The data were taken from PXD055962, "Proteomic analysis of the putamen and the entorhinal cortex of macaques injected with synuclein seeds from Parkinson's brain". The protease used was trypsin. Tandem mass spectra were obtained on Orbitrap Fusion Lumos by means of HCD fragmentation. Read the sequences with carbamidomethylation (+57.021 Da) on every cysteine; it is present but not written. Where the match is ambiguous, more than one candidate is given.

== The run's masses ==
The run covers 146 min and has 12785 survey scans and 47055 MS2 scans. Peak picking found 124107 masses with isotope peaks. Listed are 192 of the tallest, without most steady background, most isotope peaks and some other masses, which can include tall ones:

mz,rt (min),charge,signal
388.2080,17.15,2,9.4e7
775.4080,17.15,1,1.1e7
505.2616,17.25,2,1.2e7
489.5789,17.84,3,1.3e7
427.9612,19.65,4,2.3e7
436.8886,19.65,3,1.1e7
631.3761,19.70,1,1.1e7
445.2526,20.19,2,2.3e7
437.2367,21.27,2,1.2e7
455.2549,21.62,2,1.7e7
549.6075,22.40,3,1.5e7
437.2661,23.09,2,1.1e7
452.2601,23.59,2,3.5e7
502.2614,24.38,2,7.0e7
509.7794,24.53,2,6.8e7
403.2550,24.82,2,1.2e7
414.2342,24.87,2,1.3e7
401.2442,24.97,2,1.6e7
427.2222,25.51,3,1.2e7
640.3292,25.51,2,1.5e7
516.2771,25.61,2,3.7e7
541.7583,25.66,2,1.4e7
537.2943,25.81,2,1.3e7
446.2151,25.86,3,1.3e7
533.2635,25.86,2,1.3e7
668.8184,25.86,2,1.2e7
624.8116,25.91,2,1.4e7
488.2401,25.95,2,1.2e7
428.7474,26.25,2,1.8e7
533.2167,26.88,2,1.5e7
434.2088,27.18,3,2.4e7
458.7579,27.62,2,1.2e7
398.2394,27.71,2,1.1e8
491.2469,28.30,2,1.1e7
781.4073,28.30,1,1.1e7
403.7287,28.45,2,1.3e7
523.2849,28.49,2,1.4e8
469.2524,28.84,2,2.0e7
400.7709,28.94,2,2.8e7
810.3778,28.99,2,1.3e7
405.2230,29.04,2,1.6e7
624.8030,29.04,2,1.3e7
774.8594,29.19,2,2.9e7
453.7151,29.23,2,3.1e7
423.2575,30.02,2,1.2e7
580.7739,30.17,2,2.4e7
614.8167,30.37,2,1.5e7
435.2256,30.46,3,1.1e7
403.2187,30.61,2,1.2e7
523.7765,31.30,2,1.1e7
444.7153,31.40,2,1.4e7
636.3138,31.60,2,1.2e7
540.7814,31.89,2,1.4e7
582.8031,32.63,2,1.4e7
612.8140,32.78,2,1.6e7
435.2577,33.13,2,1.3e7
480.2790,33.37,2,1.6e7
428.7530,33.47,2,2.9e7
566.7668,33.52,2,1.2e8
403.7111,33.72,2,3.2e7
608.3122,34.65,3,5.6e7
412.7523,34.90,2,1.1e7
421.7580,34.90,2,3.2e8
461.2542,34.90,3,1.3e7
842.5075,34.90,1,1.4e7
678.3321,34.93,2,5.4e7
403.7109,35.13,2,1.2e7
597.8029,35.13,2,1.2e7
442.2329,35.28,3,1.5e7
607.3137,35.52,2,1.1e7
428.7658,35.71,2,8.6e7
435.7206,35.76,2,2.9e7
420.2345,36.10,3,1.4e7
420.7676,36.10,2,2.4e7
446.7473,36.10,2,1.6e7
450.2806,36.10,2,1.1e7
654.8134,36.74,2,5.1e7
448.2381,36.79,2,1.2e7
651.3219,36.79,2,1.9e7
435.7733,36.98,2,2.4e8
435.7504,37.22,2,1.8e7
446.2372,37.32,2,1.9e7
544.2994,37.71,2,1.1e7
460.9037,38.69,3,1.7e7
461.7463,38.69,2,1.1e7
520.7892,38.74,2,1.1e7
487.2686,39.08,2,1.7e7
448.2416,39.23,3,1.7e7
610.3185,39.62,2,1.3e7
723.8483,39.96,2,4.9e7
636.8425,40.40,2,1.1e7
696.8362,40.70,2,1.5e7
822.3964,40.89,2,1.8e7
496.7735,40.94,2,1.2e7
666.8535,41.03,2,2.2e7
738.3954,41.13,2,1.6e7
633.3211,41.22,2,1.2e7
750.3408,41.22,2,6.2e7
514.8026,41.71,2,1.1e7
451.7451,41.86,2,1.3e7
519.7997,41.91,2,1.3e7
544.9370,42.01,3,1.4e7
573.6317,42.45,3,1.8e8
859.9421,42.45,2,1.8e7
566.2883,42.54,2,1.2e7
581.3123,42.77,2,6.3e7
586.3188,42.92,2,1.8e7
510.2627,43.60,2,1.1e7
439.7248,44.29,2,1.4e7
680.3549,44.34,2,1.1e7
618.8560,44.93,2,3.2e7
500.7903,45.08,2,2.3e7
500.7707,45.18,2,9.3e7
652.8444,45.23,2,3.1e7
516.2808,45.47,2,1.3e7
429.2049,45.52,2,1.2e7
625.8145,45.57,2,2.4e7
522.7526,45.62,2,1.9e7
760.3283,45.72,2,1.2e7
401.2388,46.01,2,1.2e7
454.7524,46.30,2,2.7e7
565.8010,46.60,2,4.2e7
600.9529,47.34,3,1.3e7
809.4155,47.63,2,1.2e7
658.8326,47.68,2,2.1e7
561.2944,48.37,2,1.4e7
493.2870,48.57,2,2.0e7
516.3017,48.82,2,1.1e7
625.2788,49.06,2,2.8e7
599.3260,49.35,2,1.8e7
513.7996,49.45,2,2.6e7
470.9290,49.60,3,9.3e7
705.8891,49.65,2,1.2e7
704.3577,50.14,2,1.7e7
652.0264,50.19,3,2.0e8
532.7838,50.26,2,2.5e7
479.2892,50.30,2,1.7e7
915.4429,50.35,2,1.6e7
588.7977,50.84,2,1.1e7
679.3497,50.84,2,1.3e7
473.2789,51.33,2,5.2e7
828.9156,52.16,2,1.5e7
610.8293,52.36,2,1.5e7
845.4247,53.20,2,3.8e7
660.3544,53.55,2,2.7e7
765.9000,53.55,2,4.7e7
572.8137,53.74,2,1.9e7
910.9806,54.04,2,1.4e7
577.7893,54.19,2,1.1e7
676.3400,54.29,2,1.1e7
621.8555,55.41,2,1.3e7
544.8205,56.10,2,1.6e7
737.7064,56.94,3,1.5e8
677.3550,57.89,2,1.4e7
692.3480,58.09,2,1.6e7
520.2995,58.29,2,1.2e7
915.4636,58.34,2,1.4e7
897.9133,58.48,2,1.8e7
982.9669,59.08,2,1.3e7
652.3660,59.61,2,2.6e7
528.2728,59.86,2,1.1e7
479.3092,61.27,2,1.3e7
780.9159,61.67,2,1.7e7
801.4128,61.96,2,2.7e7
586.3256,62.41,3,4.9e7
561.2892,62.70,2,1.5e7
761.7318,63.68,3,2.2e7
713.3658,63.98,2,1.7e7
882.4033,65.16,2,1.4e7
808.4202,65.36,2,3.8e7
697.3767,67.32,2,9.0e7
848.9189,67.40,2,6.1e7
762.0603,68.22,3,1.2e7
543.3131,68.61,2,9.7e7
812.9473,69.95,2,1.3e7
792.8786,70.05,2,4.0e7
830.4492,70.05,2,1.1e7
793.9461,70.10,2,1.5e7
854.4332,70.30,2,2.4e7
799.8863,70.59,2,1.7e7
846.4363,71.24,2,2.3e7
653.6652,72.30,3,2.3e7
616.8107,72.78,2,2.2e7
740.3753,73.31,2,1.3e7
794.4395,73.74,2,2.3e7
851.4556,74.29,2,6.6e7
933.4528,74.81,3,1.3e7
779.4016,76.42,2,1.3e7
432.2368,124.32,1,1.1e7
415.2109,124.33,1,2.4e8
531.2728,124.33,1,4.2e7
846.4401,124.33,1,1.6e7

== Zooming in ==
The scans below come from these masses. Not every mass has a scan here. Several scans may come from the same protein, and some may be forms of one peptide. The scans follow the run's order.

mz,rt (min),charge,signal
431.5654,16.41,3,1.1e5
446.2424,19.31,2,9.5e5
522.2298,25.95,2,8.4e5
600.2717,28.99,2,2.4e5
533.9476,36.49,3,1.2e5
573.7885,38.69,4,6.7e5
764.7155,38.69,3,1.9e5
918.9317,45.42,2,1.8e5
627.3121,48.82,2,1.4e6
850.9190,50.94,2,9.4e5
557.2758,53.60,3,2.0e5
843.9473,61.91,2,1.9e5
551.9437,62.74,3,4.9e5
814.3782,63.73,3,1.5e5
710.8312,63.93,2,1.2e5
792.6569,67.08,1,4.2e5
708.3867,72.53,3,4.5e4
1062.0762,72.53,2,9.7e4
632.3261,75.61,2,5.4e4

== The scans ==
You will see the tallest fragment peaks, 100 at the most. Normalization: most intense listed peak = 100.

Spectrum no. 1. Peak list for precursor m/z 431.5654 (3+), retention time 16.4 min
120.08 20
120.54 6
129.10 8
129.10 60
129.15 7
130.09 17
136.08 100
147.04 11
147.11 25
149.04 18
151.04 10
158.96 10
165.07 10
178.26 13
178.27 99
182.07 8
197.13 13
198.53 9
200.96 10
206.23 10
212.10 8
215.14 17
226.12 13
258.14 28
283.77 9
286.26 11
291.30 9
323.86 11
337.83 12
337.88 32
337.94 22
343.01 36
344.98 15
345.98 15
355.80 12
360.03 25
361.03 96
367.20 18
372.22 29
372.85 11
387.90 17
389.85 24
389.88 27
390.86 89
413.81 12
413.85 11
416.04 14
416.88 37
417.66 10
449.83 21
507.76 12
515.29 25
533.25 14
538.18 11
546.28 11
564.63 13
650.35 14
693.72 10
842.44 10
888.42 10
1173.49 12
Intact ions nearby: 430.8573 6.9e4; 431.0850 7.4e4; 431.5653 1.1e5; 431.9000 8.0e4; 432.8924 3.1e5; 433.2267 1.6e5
Identified fragments: 120.08 [F immonium], 129.10 [b(2)^2], 130.09 [y(1)-17], 147.11 [y(1)], 258.14 [b(4)^2], 650.35 [y(5)]
Candidates:
- KKEEQEFVQK 90%
From: non-specific serine/threonine protein kinase (SLK, A0A096P6H9, Papio anubis)

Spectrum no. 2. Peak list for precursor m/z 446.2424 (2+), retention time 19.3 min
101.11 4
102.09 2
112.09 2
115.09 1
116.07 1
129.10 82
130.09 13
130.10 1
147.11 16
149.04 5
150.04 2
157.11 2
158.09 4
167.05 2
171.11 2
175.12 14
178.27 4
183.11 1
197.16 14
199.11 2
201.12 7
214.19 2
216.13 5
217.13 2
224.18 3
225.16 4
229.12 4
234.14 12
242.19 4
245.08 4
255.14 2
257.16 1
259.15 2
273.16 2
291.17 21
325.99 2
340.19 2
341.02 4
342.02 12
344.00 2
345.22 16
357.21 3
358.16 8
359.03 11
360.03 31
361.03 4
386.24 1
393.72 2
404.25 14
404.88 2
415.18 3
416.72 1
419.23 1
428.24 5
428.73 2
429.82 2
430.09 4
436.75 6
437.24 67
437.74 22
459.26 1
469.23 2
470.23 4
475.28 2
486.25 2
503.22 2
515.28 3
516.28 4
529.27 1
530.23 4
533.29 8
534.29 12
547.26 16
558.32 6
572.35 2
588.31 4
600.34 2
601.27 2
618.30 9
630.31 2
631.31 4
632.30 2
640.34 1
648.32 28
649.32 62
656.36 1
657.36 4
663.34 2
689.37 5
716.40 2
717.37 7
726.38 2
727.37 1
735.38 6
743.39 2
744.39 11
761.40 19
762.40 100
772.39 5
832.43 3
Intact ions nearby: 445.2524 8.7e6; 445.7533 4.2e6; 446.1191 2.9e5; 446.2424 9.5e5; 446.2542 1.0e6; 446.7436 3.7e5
Identified fragments: 112.09 [R-17 immonium], 157.11 [y(1)-18], 158.09 [y(1)-17], 175.12 [y(1)], 257.16 [y(2)-17], 345.22 [y(3)], 437.24 [parent-18^2], 530.23 [b(4)-17], 547.26 [b(4)], 588.31 [y(5)], 601.27 [b(5)-17], 618.30 [b(5)], 689.37 [a(6)], 717.37 [b(6)], 735.38 [y(6)]
Candidates:
- RFQDAVR 99%
From: ATP-dependent 6-phosphofructokinase (PFKP, A0A8I5MY08, Papio anubis)
Likely co-fragmented peptide: KLDELGSK (2+, m/z 445.25): 147.11 [y(1)], 234.14 [y(2)], 242.19 [b(2)], 291.17 [y(3)], 357.21 [b(3)], 404.25 [y(4)], 486.25 [b(4)], 533.29 [y(5)], 648.32 [y(6)], 656.36 [b(6)], 743.39 [b(7)], 761.40 [y(7)]

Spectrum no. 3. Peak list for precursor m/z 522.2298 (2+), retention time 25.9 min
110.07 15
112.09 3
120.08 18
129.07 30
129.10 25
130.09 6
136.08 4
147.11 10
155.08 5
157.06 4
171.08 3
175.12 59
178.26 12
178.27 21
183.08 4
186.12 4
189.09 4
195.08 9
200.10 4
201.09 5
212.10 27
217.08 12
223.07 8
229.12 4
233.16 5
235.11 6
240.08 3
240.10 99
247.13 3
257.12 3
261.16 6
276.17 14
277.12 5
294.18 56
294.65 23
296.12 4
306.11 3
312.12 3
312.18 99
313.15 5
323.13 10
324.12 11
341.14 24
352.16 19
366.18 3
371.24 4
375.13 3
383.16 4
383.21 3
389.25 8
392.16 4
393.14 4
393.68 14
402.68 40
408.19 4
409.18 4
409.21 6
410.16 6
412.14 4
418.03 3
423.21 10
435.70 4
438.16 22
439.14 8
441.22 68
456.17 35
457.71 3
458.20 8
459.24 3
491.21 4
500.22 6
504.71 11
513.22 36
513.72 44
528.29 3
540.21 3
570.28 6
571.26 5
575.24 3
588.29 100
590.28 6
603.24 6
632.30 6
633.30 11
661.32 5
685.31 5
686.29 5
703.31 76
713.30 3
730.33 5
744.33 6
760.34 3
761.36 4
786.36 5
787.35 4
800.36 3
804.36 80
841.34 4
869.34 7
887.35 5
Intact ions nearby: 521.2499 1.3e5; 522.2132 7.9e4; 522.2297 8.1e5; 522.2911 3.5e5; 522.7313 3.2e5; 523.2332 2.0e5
Identified fragments: 110.07 [H immonium], 112.09 [R-17 immonium], 120.08 [F immonium], 175.12 [y(1)], 189.09 [internal-TD-28], 212.10 [a(2)], 217.08 [internal-TD], 223.07 [b(2)-17], 240.10 [b(2)], 277.12 [internal-FE], 294.65 [y(4)^2], 312.18 [y(2)], 313.15 [a(3)], 323.13 [b(3)-18], 324.12 [b(3)-17], 341.14 [b(3)], 352.16 [y(5)^2], 393.68 [y(6)-18^2], 402.68 [y(6)^2], 423.21 [y(3)-18], 438.16 [b(4)-18], 439.14 [b(4)-17], 441.22 [y(3)], 456.17 [b(4)], 457.71 [y(7)-18^2], 458.20 [y(7)-17^2], 513.22 [parent-18^2], 513.72 [parent-17^2], 570.28 [y(4)-18], 571.26 [y(4)-17], 575.24 [a(5)], 588.29 [y(4)], 603.24 [b(5)], 685.31 [y(5)-18], 686.29 [y(5)-17], 703.31 [y(5)], 786.36 [y(6)-18], 804.36 [y(6)], 841.34 [a(7)], 869.34 [b(7)]
Candidates:
- [Gln->pyro-Glu]-QQTDFEHR 99%
From: ATP-dependent 6-phosphofructokinase (PFKP, A0A8I5MY08, Papio anubis)

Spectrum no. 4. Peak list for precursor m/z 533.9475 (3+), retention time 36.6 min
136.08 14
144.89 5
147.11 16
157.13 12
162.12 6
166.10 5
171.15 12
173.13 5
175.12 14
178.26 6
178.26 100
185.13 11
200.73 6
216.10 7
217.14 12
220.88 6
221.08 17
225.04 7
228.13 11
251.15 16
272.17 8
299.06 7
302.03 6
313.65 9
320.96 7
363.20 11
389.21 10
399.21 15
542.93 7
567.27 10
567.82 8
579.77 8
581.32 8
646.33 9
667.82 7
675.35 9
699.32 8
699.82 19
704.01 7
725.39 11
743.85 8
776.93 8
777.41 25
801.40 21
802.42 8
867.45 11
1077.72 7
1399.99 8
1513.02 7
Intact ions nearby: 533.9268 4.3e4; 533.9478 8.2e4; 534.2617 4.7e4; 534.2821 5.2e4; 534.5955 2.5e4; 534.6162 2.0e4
Identified fragments: 175.12 [y(1)], 251.15 [b(2)], 389.21 [y(6)^2], 567.27 [y(4)], 675.35 [y(11)^2], 777.41 [y(6)]
Candidates:
- LHSEVEKPLMNFR 90%
From: Growth arrest-specific protein 7 (GAS7, A0A2I3MEC7, Papio anubis)

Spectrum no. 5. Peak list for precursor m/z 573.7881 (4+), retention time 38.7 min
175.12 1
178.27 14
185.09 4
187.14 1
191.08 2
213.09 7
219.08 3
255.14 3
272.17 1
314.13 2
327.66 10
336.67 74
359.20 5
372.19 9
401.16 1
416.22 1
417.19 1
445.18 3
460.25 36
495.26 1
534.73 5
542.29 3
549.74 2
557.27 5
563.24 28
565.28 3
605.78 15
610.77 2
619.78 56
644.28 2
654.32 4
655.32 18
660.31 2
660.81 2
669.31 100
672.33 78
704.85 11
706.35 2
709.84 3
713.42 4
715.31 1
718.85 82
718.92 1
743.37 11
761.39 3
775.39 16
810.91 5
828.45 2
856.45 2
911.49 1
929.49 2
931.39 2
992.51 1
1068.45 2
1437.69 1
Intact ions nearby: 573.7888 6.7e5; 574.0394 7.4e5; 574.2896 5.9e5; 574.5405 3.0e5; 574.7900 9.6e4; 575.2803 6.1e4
Identified fragments: 175.12 [y(1)], 185.09 [internal-SP], 213.09 [internal-PD], 255.14 [y(2)-17], 272.17 [y(2)], 314.13 [internal-PDT], 327.66 [y(6)-18^2], 336.67 [y(6)^2], 359.20 [y(3)], 372.19 [y(7)^2], 401.16 [internal-PDTS], 417.19 [a(4)], 445.18 [b(4)], 460.25 [y(4)], 534.73 [b(10)^2], 557.27 [y(5)-18], 563.24 [b(11)^2], 610.77 [b(12)-18^2], 619.78 [b(12)^2], 644.28 [b(6)], 654.32 [y(6)-18], 660.31 [b(13)-18^2], 660.81 [b(13)-17^2], 669.31 [b(13)^2], 672.33 [y(6)], 709.84 [b(14)-18^2], 715.31 [b(7)], 718.85 [b(14)^2], 743.37 [y(7)], 775.39 [b(15)^2], 810.91 [b(16)^2], 856.45 [y(8)], 931.39 [b(9)], 1068.45 [b(10)]
Candidates:
- SGYHQAASEHGLVVIAPDTSPR 99%
From: S-formylglutathione hydrolase (ESD, A0A096MM92, Papio anubis)

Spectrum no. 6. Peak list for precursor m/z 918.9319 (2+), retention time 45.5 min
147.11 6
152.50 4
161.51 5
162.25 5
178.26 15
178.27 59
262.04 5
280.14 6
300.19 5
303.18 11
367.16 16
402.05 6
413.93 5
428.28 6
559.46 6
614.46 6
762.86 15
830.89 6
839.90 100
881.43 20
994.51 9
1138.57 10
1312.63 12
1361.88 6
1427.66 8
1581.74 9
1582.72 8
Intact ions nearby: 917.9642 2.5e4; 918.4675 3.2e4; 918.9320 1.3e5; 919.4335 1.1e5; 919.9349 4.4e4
Identified fragments: 147.11 [y(1)], 367.16 [internal-PGPD], 762.86 [y(16)^2], 830.89 [y(18)-18^2], 839.90 [y(18)^2], 881.43 [y(9)], 994.51 [y(10)], 1138.57 [y(12)], 1312.63 [y(14)], 1427.66 [y(15)], 1581.74 [y(17)]
Candidates:
- GTPGPDSSGSLGSGEFTGVK 90%
From: Epidermal growth factor receptor substrate 15-like 1 (EPS15L1, A0A8I5NIX9, Papio anubis)

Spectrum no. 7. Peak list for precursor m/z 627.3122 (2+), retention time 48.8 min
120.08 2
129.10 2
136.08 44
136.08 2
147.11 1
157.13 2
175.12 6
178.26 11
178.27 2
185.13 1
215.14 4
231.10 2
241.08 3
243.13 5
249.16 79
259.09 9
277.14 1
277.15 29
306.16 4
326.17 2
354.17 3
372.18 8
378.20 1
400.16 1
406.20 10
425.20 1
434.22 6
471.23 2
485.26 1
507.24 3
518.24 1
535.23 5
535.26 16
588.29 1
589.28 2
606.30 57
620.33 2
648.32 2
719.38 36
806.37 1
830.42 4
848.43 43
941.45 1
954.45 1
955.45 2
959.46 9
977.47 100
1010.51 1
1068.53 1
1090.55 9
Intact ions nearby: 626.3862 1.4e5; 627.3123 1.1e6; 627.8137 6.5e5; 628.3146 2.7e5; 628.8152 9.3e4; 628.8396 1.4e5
Identified fragments: 136.08 [Y immonium], 157.13 [internal-IA-28], 175.12 [y(1)], 185.13 [internal-IA], 215.14 [internal-LE-28], 231.10 [internal-EE-28], 241.08 [internal-EE-18], 243.13 [internal-LE], 249.16 [a(2)], 259.09 [internal-EE], 277.15 [b(2)], 306.16 [y(2)], 354.17 [internal-LEE-18], 372.18 [internal-LEE], 378.20 [a(3)], 406.20 [b(3)], 434.22 [y(3)], 485.26 [internal-LEEI], 518.24 [y(4)-17], 535.26 [y(4)], 588.29 [y(5)-18], 589.28 [y(5)-17], 606.30 [y(5)], 620.33 [a(5)], 648.32 [b(5)], 719.38 [y(6)], 830.42 [y(7)-18], 848.43 [y(7)], 959.46 [y(8)-18], 977.47 [y(8)], 1090.55 [y(9)]
Candidates:
- YLEEIATQMR 99%
From: ATP-dependent 6-phosphofructokinase (PFKP, A0A8I5MY08, Papio anubis)

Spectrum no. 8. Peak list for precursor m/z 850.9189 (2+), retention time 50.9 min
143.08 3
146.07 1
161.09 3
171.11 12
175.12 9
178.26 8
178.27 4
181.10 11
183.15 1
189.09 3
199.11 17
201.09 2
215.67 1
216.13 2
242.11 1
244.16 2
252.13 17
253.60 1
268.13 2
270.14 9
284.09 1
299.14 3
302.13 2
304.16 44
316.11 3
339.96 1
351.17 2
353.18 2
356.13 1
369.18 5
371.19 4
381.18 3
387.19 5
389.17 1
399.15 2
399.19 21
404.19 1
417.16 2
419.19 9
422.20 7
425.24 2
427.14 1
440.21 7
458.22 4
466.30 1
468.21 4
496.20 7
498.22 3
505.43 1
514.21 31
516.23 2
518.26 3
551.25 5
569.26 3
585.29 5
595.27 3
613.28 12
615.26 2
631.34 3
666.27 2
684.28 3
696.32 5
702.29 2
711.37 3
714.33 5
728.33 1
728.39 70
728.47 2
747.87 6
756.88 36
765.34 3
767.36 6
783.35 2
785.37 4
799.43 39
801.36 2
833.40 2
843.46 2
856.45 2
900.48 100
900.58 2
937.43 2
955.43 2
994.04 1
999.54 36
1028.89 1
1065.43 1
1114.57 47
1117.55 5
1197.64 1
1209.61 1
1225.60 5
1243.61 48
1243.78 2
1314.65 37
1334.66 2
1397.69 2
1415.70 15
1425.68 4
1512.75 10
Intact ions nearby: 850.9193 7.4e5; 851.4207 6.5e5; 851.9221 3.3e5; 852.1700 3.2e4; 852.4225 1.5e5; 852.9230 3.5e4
Identified fragments: 161.09 [a(2)], 171.11 [internal-TP-28], 175.12 [y(1)], 181.10 [internal-TP-18], 189.09 [b(2)], 199.11 [internal-TP], 201.09 [internal-AE], 252.13 [internal-PTA-18], 268.13 [b(3)-18], 270.14 [internal-PTA], 302.13 [internal-TAE], 304.16 [y(2)], 316.11 [internal-AED], 369.18 [b(4)-18], 371.19 [internal-TPTA], 387.19 [b(4)], 399.19 [internal-PTAE], 417.16 [internal-TAED], 419.19 [y(3)], 425.24 [internal-PLVD], 440.21 [b(5)-18], 458.22 [b(5)], 514.21 [internal-PTAED], 518.26 [y(4)], 569.26 [b(6)-18], 613.28 [internal-PTAEDV], 631.34 [y(5)], 684.28 [b(7)-18], 702.29 [b(7)], 711.37 [y(6)-17], 728.39 [y(6)], 747.87 [y(14)-18^2], 756.88 [y(14)^2], 783.35 [b(8)-18], 799.43 [y(7)], 801.36 [b(8)], 900.48 [y(8)], 955.43 [b(10)-18], 999.54 [y(9)], 1114.57 [y(10)], 1225.60 [y(11)-18], 1243.61 [y(11)], 1314.65 [y(12)], 1415.70 [y(13)], 1512.75 [y(14)]
Candidates:
- STPTAEDVTAPLVDER 99%
From: Microtubule-associated protein (MAPT, A0A2I3LT85, Papio anubis)

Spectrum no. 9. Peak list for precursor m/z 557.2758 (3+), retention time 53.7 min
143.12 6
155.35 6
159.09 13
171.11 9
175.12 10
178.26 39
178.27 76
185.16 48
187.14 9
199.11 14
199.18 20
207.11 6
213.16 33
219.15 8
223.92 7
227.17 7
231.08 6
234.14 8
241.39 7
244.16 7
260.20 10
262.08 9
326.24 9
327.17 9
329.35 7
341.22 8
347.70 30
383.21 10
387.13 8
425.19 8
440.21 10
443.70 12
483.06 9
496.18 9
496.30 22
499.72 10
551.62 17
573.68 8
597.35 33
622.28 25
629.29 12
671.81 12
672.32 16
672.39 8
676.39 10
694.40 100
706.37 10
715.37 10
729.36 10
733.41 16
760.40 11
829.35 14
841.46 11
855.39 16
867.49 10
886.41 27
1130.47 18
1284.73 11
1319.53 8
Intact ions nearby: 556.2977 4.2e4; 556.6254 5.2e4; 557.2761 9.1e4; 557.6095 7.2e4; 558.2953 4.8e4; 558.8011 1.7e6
Identified fragments: 175.12 [y(1)], 207.11 [a(2)], 347.70 [y(6)^2], 383.21 [y(3)], 496.18 [b(4)], 496.30 [y(4)], 597.35 [y(5)], 676.39 [y(6)-18], 694.40 [y(6)], 829.35 [b(7)], 841.46 [y(7)]
Candidates:
- FSNM[Oxidation]LGYFPTIAHR 99%
From: NADH-ubiquinone oxidoreductase chain 5 (ND5, S4UVJ8, Papio anubis)

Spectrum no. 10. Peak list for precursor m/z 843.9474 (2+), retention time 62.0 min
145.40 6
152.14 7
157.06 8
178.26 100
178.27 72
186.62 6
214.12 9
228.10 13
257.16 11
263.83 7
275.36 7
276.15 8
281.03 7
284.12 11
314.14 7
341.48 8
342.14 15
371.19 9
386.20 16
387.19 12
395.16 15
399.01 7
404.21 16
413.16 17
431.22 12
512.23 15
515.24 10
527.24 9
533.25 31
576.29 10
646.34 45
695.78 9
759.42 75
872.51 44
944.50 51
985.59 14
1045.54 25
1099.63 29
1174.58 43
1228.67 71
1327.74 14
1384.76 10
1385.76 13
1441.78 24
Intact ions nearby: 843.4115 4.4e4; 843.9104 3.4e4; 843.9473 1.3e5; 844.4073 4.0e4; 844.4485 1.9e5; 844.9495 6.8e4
Identified fragments: 157.06 [b(2)-18], 214.12 [internal-GGV], 228.10 [b(3)-18], 276.15 [y(2)], 342.14 [b(5)-18], 371.19 [internal-LEQ], 386.20 [y(3)-18], 387.19 [y(3)-17], 404.21 [y(3)], 515.24 [y(4)-18], 533.25 [y(4)], 646.34 [y(5)], 759.42 [y(6)], 872.51 [y(7)], 985.59 [y(8)], 1099.63 [y(9)], 1228.67 [y(10)], 1327.74 [y(11)], 1384.76 [y(12)], 1385.76 [y(12) iso1], 1441.78 [y(13)]
Candidates:
- SSAGGVENLILLEQEK 99%
From: Adducin 2 (ADD2, A0A096N0H9, Papio anubis)

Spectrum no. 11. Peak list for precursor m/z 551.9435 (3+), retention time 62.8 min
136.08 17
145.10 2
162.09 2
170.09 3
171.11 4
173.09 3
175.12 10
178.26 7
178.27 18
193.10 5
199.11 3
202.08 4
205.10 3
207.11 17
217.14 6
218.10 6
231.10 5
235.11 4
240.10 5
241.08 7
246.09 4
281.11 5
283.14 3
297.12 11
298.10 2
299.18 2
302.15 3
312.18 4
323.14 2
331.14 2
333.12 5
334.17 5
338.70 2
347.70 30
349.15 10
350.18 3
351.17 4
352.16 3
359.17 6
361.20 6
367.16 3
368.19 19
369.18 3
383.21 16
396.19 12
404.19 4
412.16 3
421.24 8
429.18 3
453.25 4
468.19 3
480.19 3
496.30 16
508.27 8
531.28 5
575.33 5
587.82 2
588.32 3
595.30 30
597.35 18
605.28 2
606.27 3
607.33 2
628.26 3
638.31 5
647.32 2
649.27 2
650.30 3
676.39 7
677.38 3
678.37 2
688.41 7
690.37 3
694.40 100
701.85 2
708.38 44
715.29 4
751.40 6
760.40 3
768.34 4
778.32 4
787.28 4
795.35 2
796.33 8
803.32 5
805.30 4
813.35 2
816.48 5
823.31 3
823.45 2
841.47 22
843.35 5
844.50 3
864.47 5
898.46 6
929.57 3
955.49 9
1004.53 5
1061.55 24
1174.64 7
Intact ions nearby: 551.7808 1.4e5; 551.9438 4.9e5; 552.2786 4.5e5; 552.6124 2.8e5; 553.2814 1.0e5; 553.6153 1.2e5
Relative to scan 9, the neutral mass is about 16.00 Da lighter. Recurring here: scan 9's y(1), y(3), y(4), y(5), y(6), y(6)^2 and y(7). Shifted by that mass: that scan's b(4) to 480.19, b(7) to 813.35.
Identified fragments: 136.08 [Y immonium], 171.11 [internal-LG], 175.12 [y(1)], 199.11 [internal-PT], 202.08 [internal-SN], 207.11 [a(2)], 218.10 [internal-NM-28], 235.11 [b(2)], 246.09 [internal-NM], 299.18 [y(5)^2], 302.15 [internal-MLG], 312.18 [y(2)], 331.14 [b(3)-18], 333.12 [internal-SNM], 334.17 [internal-LGY], 338.70 [y(6)-18^2], 347.70 [y(6)^2], 349.15 [b(3)], 359.17 [internal-NML], 383.21 [y(3)], 421.24 [y(7)^2], 480.19 [b(4)], 496.30 [y(4)], 531.28 [y(9)^2], 587.82 [y(10)^2], 597.35 [y(5)], 650.30 [b(6)], 676.39 [y(6)-18], 694.40 [y(6)], 701.85 [y(12)-17^2], 795.35 [b(7)-18], 796.33 [b(7)-17], 813.35 [b(7)], 823.45 [y(7)-18], 841.47 [y(7)], 1004.53 [y(8)], 1061.55 [y(9)], 1174.64 [y(10)]
Candidates:
- FSNMLGYFPTIAHR 99%
From: NADH-ubiquinone oxidoreductase chain 5 (ND5, S4UVJ8, Papio anubis)

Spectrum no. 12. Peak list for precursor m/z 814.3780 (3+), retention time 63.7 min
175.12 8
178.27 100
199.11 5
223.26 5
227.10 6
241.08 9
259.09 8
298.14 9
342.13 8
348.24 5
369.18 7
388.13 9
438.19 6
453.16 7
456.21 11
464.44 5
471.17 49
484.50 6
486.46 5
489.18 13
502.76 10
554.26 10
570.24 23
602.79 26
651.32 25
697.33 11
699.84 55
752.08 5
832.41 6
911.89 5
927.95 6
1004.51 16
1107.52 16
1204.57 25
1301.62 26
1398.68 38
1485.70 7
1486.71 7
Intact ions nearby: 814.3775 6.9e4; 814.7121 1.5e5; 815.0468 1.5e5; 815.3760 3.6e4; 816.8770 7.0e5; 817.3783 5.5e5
Identified fragments: 175.12 [y(1)], 199.11 [internal-PE-28], 227.10 [internal-PE], 241.08 [b(2)-18], 259.09 [b(2)], 298.14 [internal-PEA], 369.18 [internal-PEAA], 388.13 [b(3)], 456.21 [internal-PEAAS], 471.17 [b(4)-18], 489.18 [b(4)], 554.26 [y(9)^2], 570.24 [b(5)-18], 602.79 [y(10)^2], 651.32 [y(11)^2], 697.33 [y(5)], 699.84 [y(12)^2], 1107.52 [y(9)], 1204.57 [y(10)], 1301.62 [y(11)], 1398.68 [y(12)], 1485.70 [y(13)], 1486.71 [y(13) iso1]
Candidates:
- [Acetyl]-SEETVPEAASPPPPQGQPYFDR 90%
From: Adducin 2 (ADD2, A0A096N0H9, Papio anubis)

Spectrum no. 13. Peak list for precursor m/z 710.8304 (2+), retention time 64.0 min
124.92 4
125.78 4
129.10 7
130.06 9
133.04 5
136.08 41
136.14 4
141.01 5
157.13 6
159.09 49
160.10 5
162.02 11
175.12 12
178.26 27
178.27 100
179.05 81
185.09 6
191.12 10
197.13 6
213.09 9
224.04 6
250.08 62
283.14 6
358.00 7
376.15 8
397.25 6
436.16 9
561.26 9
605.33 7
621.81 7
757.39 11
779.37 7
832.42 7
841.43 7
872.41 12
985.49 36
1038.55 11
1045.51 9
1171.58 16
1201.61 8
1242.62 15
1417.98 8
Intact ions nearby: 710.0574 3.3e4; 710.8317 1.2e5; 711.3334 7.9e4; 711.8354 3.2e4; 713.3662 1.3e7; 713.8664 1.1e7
Identified fragments: 133.04 [C(cam) immonium], 136.08 [Y immonium], 159.09 [W immonium], 179.05 [y(1)], 185.09 [a(2)], 197.13 [internal-PV], 213.09 [b(2)], 250.08 [y(2)], 376.15 [b(3)], 436.16 [y(3)], 561.26 [b(5)], 621.81 [b(11)^2], 757.39 [b(7)], 872.41 [b(8)], 985.49 [b(9)], 1045.51 [y(9)], 1171.58 [b(10)], 1242.62 [b(11)]
Candidates:
- DPYGKPVDLWAC 80%
- DPYGKPVDIWAC 20%
From: calcium/calmodulin-dependent protein kinase (CAMK2A, A0A2I3MCB0, Papio anubis)

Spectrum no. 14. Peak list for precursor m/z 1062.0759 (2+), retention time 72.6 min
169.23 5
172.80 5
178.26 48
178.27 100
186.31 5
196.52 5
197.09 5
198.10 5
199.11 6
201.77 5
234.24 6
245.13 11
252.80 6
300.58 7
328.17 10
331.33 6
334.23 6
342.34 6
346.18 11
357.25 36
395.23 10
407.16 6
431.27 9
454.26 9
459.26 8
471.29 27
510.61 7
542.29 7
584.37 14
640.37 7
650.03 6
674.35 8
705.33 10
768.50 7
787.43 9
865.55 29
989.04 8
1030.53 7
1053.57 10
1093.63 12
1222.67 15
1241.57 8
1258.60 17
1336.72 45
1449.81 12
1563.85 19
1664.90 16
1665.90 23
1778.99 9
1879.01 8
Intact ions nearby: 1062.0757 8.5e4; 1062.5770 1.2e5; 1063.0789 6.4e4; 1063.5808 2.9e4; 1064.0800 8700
Identified fragments: 199.11 [internal-PT], 245.13 [b(2)], 328.17 [b(3)-18], 346.18 [b(3)], 357.25 [y(3)], 431.27 [a(4)], 454.26 [y(4)-17], 459.26 [b(4)], 471.29 [y(4)], 542.29 [b(5)-18], 584.37 [y(5)], 640.37 [internal-PTLTNI], 674.35 [b(6)], 768.50 [y(7)], 787.43 [b(7)], 865.55 [y(8)], 1030.53 [b(9)], 1053.57 [parent-17^2], 1093.63 [y(10)], 1222.67 [y(11)], 1241.57 [b(11)-17], 1258.60 [b(11)], 1336.72 [y(12)], 1449.81 [y(13)], 1563.85 [y(14)], 1664.90 [y(15)], 1665.90 [y(15) iso1], 1879.01 [y(17)]
Candidates:
- FPTLTNINENNPALLNPIK 99%
From: NADH-ubiquinone oxidoreductase chain 5 (ND5, S4UVJ8, Papio anubis)

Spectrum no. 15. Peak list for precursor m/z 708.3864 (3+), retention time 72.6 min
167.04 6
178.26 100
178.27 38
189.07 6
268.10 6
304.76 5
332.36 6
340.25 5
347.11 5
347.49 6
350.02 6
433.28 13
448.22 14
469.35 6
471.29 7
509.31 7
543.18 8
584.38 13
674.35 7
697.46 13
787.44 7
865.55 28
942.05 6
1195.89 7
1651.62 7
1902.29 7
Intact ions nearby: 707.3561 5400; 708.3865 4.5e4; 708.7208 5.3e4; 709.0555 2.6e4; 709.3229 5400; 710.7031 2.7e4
Same neutral mass as scan 14, at another charge and at about the same time. Shared peaks include that scan's b(6), b(7), y(4), y(5) and y(8).
Identified fragments: 433.28 [y(8)^2], 471.29 [y(4)], 509.31 [internal-PALLN], 584.38 [y(5)], 674.35 [b(6)], 697.46 [y(6)], 787.44 [b(7)], 865.55 [y(8)]
Candidates:
- FPTLTNINENNPALLNPIK 90%
From: NADH-ubiquinone oxidoreductase chain 5 (ND5, S4UVJ8, Papio anubis)

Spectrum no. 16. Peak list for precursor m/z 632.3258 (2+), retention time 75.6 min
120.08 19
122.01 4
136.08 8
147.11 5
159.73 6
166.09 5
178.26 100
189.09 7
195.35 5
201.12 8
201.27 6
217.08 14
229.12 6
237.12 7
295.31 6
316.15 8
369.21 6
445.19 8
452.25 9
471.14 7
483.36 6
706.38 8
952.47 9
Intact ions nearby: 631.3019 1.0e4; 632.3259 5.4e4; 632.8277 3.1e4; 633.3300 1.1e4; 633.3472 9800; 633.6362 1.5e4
Identified fragments: 120.08 [F immonium], 166.09 [y(1)], 189.09 [a(2)], 217.08 [b(2)], 237.12 [y(2)], 316.15 [b(3)], 369.21 [internal-PATV], 445.19 [b(4)], 706.38 [y(7)]
Candidates:
- SEVEIPATVTAF 99%
From: Adducin 2 (ADD2, A0A096N0H9, Papio anubis)

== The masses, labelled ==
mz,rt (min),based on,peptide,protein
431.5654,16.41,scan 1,KKEEQEFVQK,SLK
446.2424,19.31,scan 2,RFQDAVR,PFKP
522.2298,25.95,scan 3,[Gln->pyro-Glu]-QQTDFEHR,PFKP
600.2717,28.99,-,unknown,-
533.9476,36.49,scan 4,LHSEVEKPLMNFR,GAS7
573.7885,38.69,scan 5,SGYHQAASEHGLVVIAPDTSPR,ESD
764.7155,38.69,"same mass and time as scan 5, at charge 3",SGYHQAASEHGLVVIAPDTSPR,ESD
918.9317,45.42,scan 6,GTPGPDSSGSLGSGEFTGVK,EPS15L1
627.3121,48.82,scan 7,YLEEIATQMR,PFKP
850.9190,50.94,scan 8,STPTAEDVTAPLVDER,MAPT
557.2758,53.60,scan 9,FSNM[Oxidation]LGYFPTIAHR,ND5
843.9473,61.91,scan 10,SSAGGVENLILLEQEK,ADD2
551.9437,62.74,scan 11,FSNMLGYFPTIAHR,ND5
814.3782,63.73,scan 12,[Acetyl]-SEETVPEAASPPPPQGQPYFDR,ADD2
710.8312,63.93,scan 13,DPYGKPVDLWAC (I or L uncertain),CAMK2A
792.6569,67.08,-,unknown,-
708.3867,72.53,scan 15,FPTLTNINENNPALLNPIK,ND5
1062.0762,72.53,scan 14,FPTLTNINENNPALLNPIK,ND5
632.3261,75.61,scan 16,SEVEIPATVTAF,ADD2

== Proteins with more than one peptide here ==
- Scans 2, 3 and 7: 3 peptides of ATP-dependent 6-phosphofructokinase (PFKP, A0A8I5MY08, Papio anubis). These scans cover residues 337-343, 449-458 and 750-757 of its 797 residues.
- Scans 9, 11, 14 and 15: 2 peptides of NADH-ubiquinone oxidoreductase chain 5 (ND5, S4UVJ8, Papio anubis). These scans cover residues 437-455 and 522-535 of its 603 residues.
- Scans 10, 12 and 16: 3 peptides of Adducin 2 (ADD2, A0A096N0H9, Papio anubis). These scans cover residues 2-23, 321-336 and 396-407 of its 726 residues.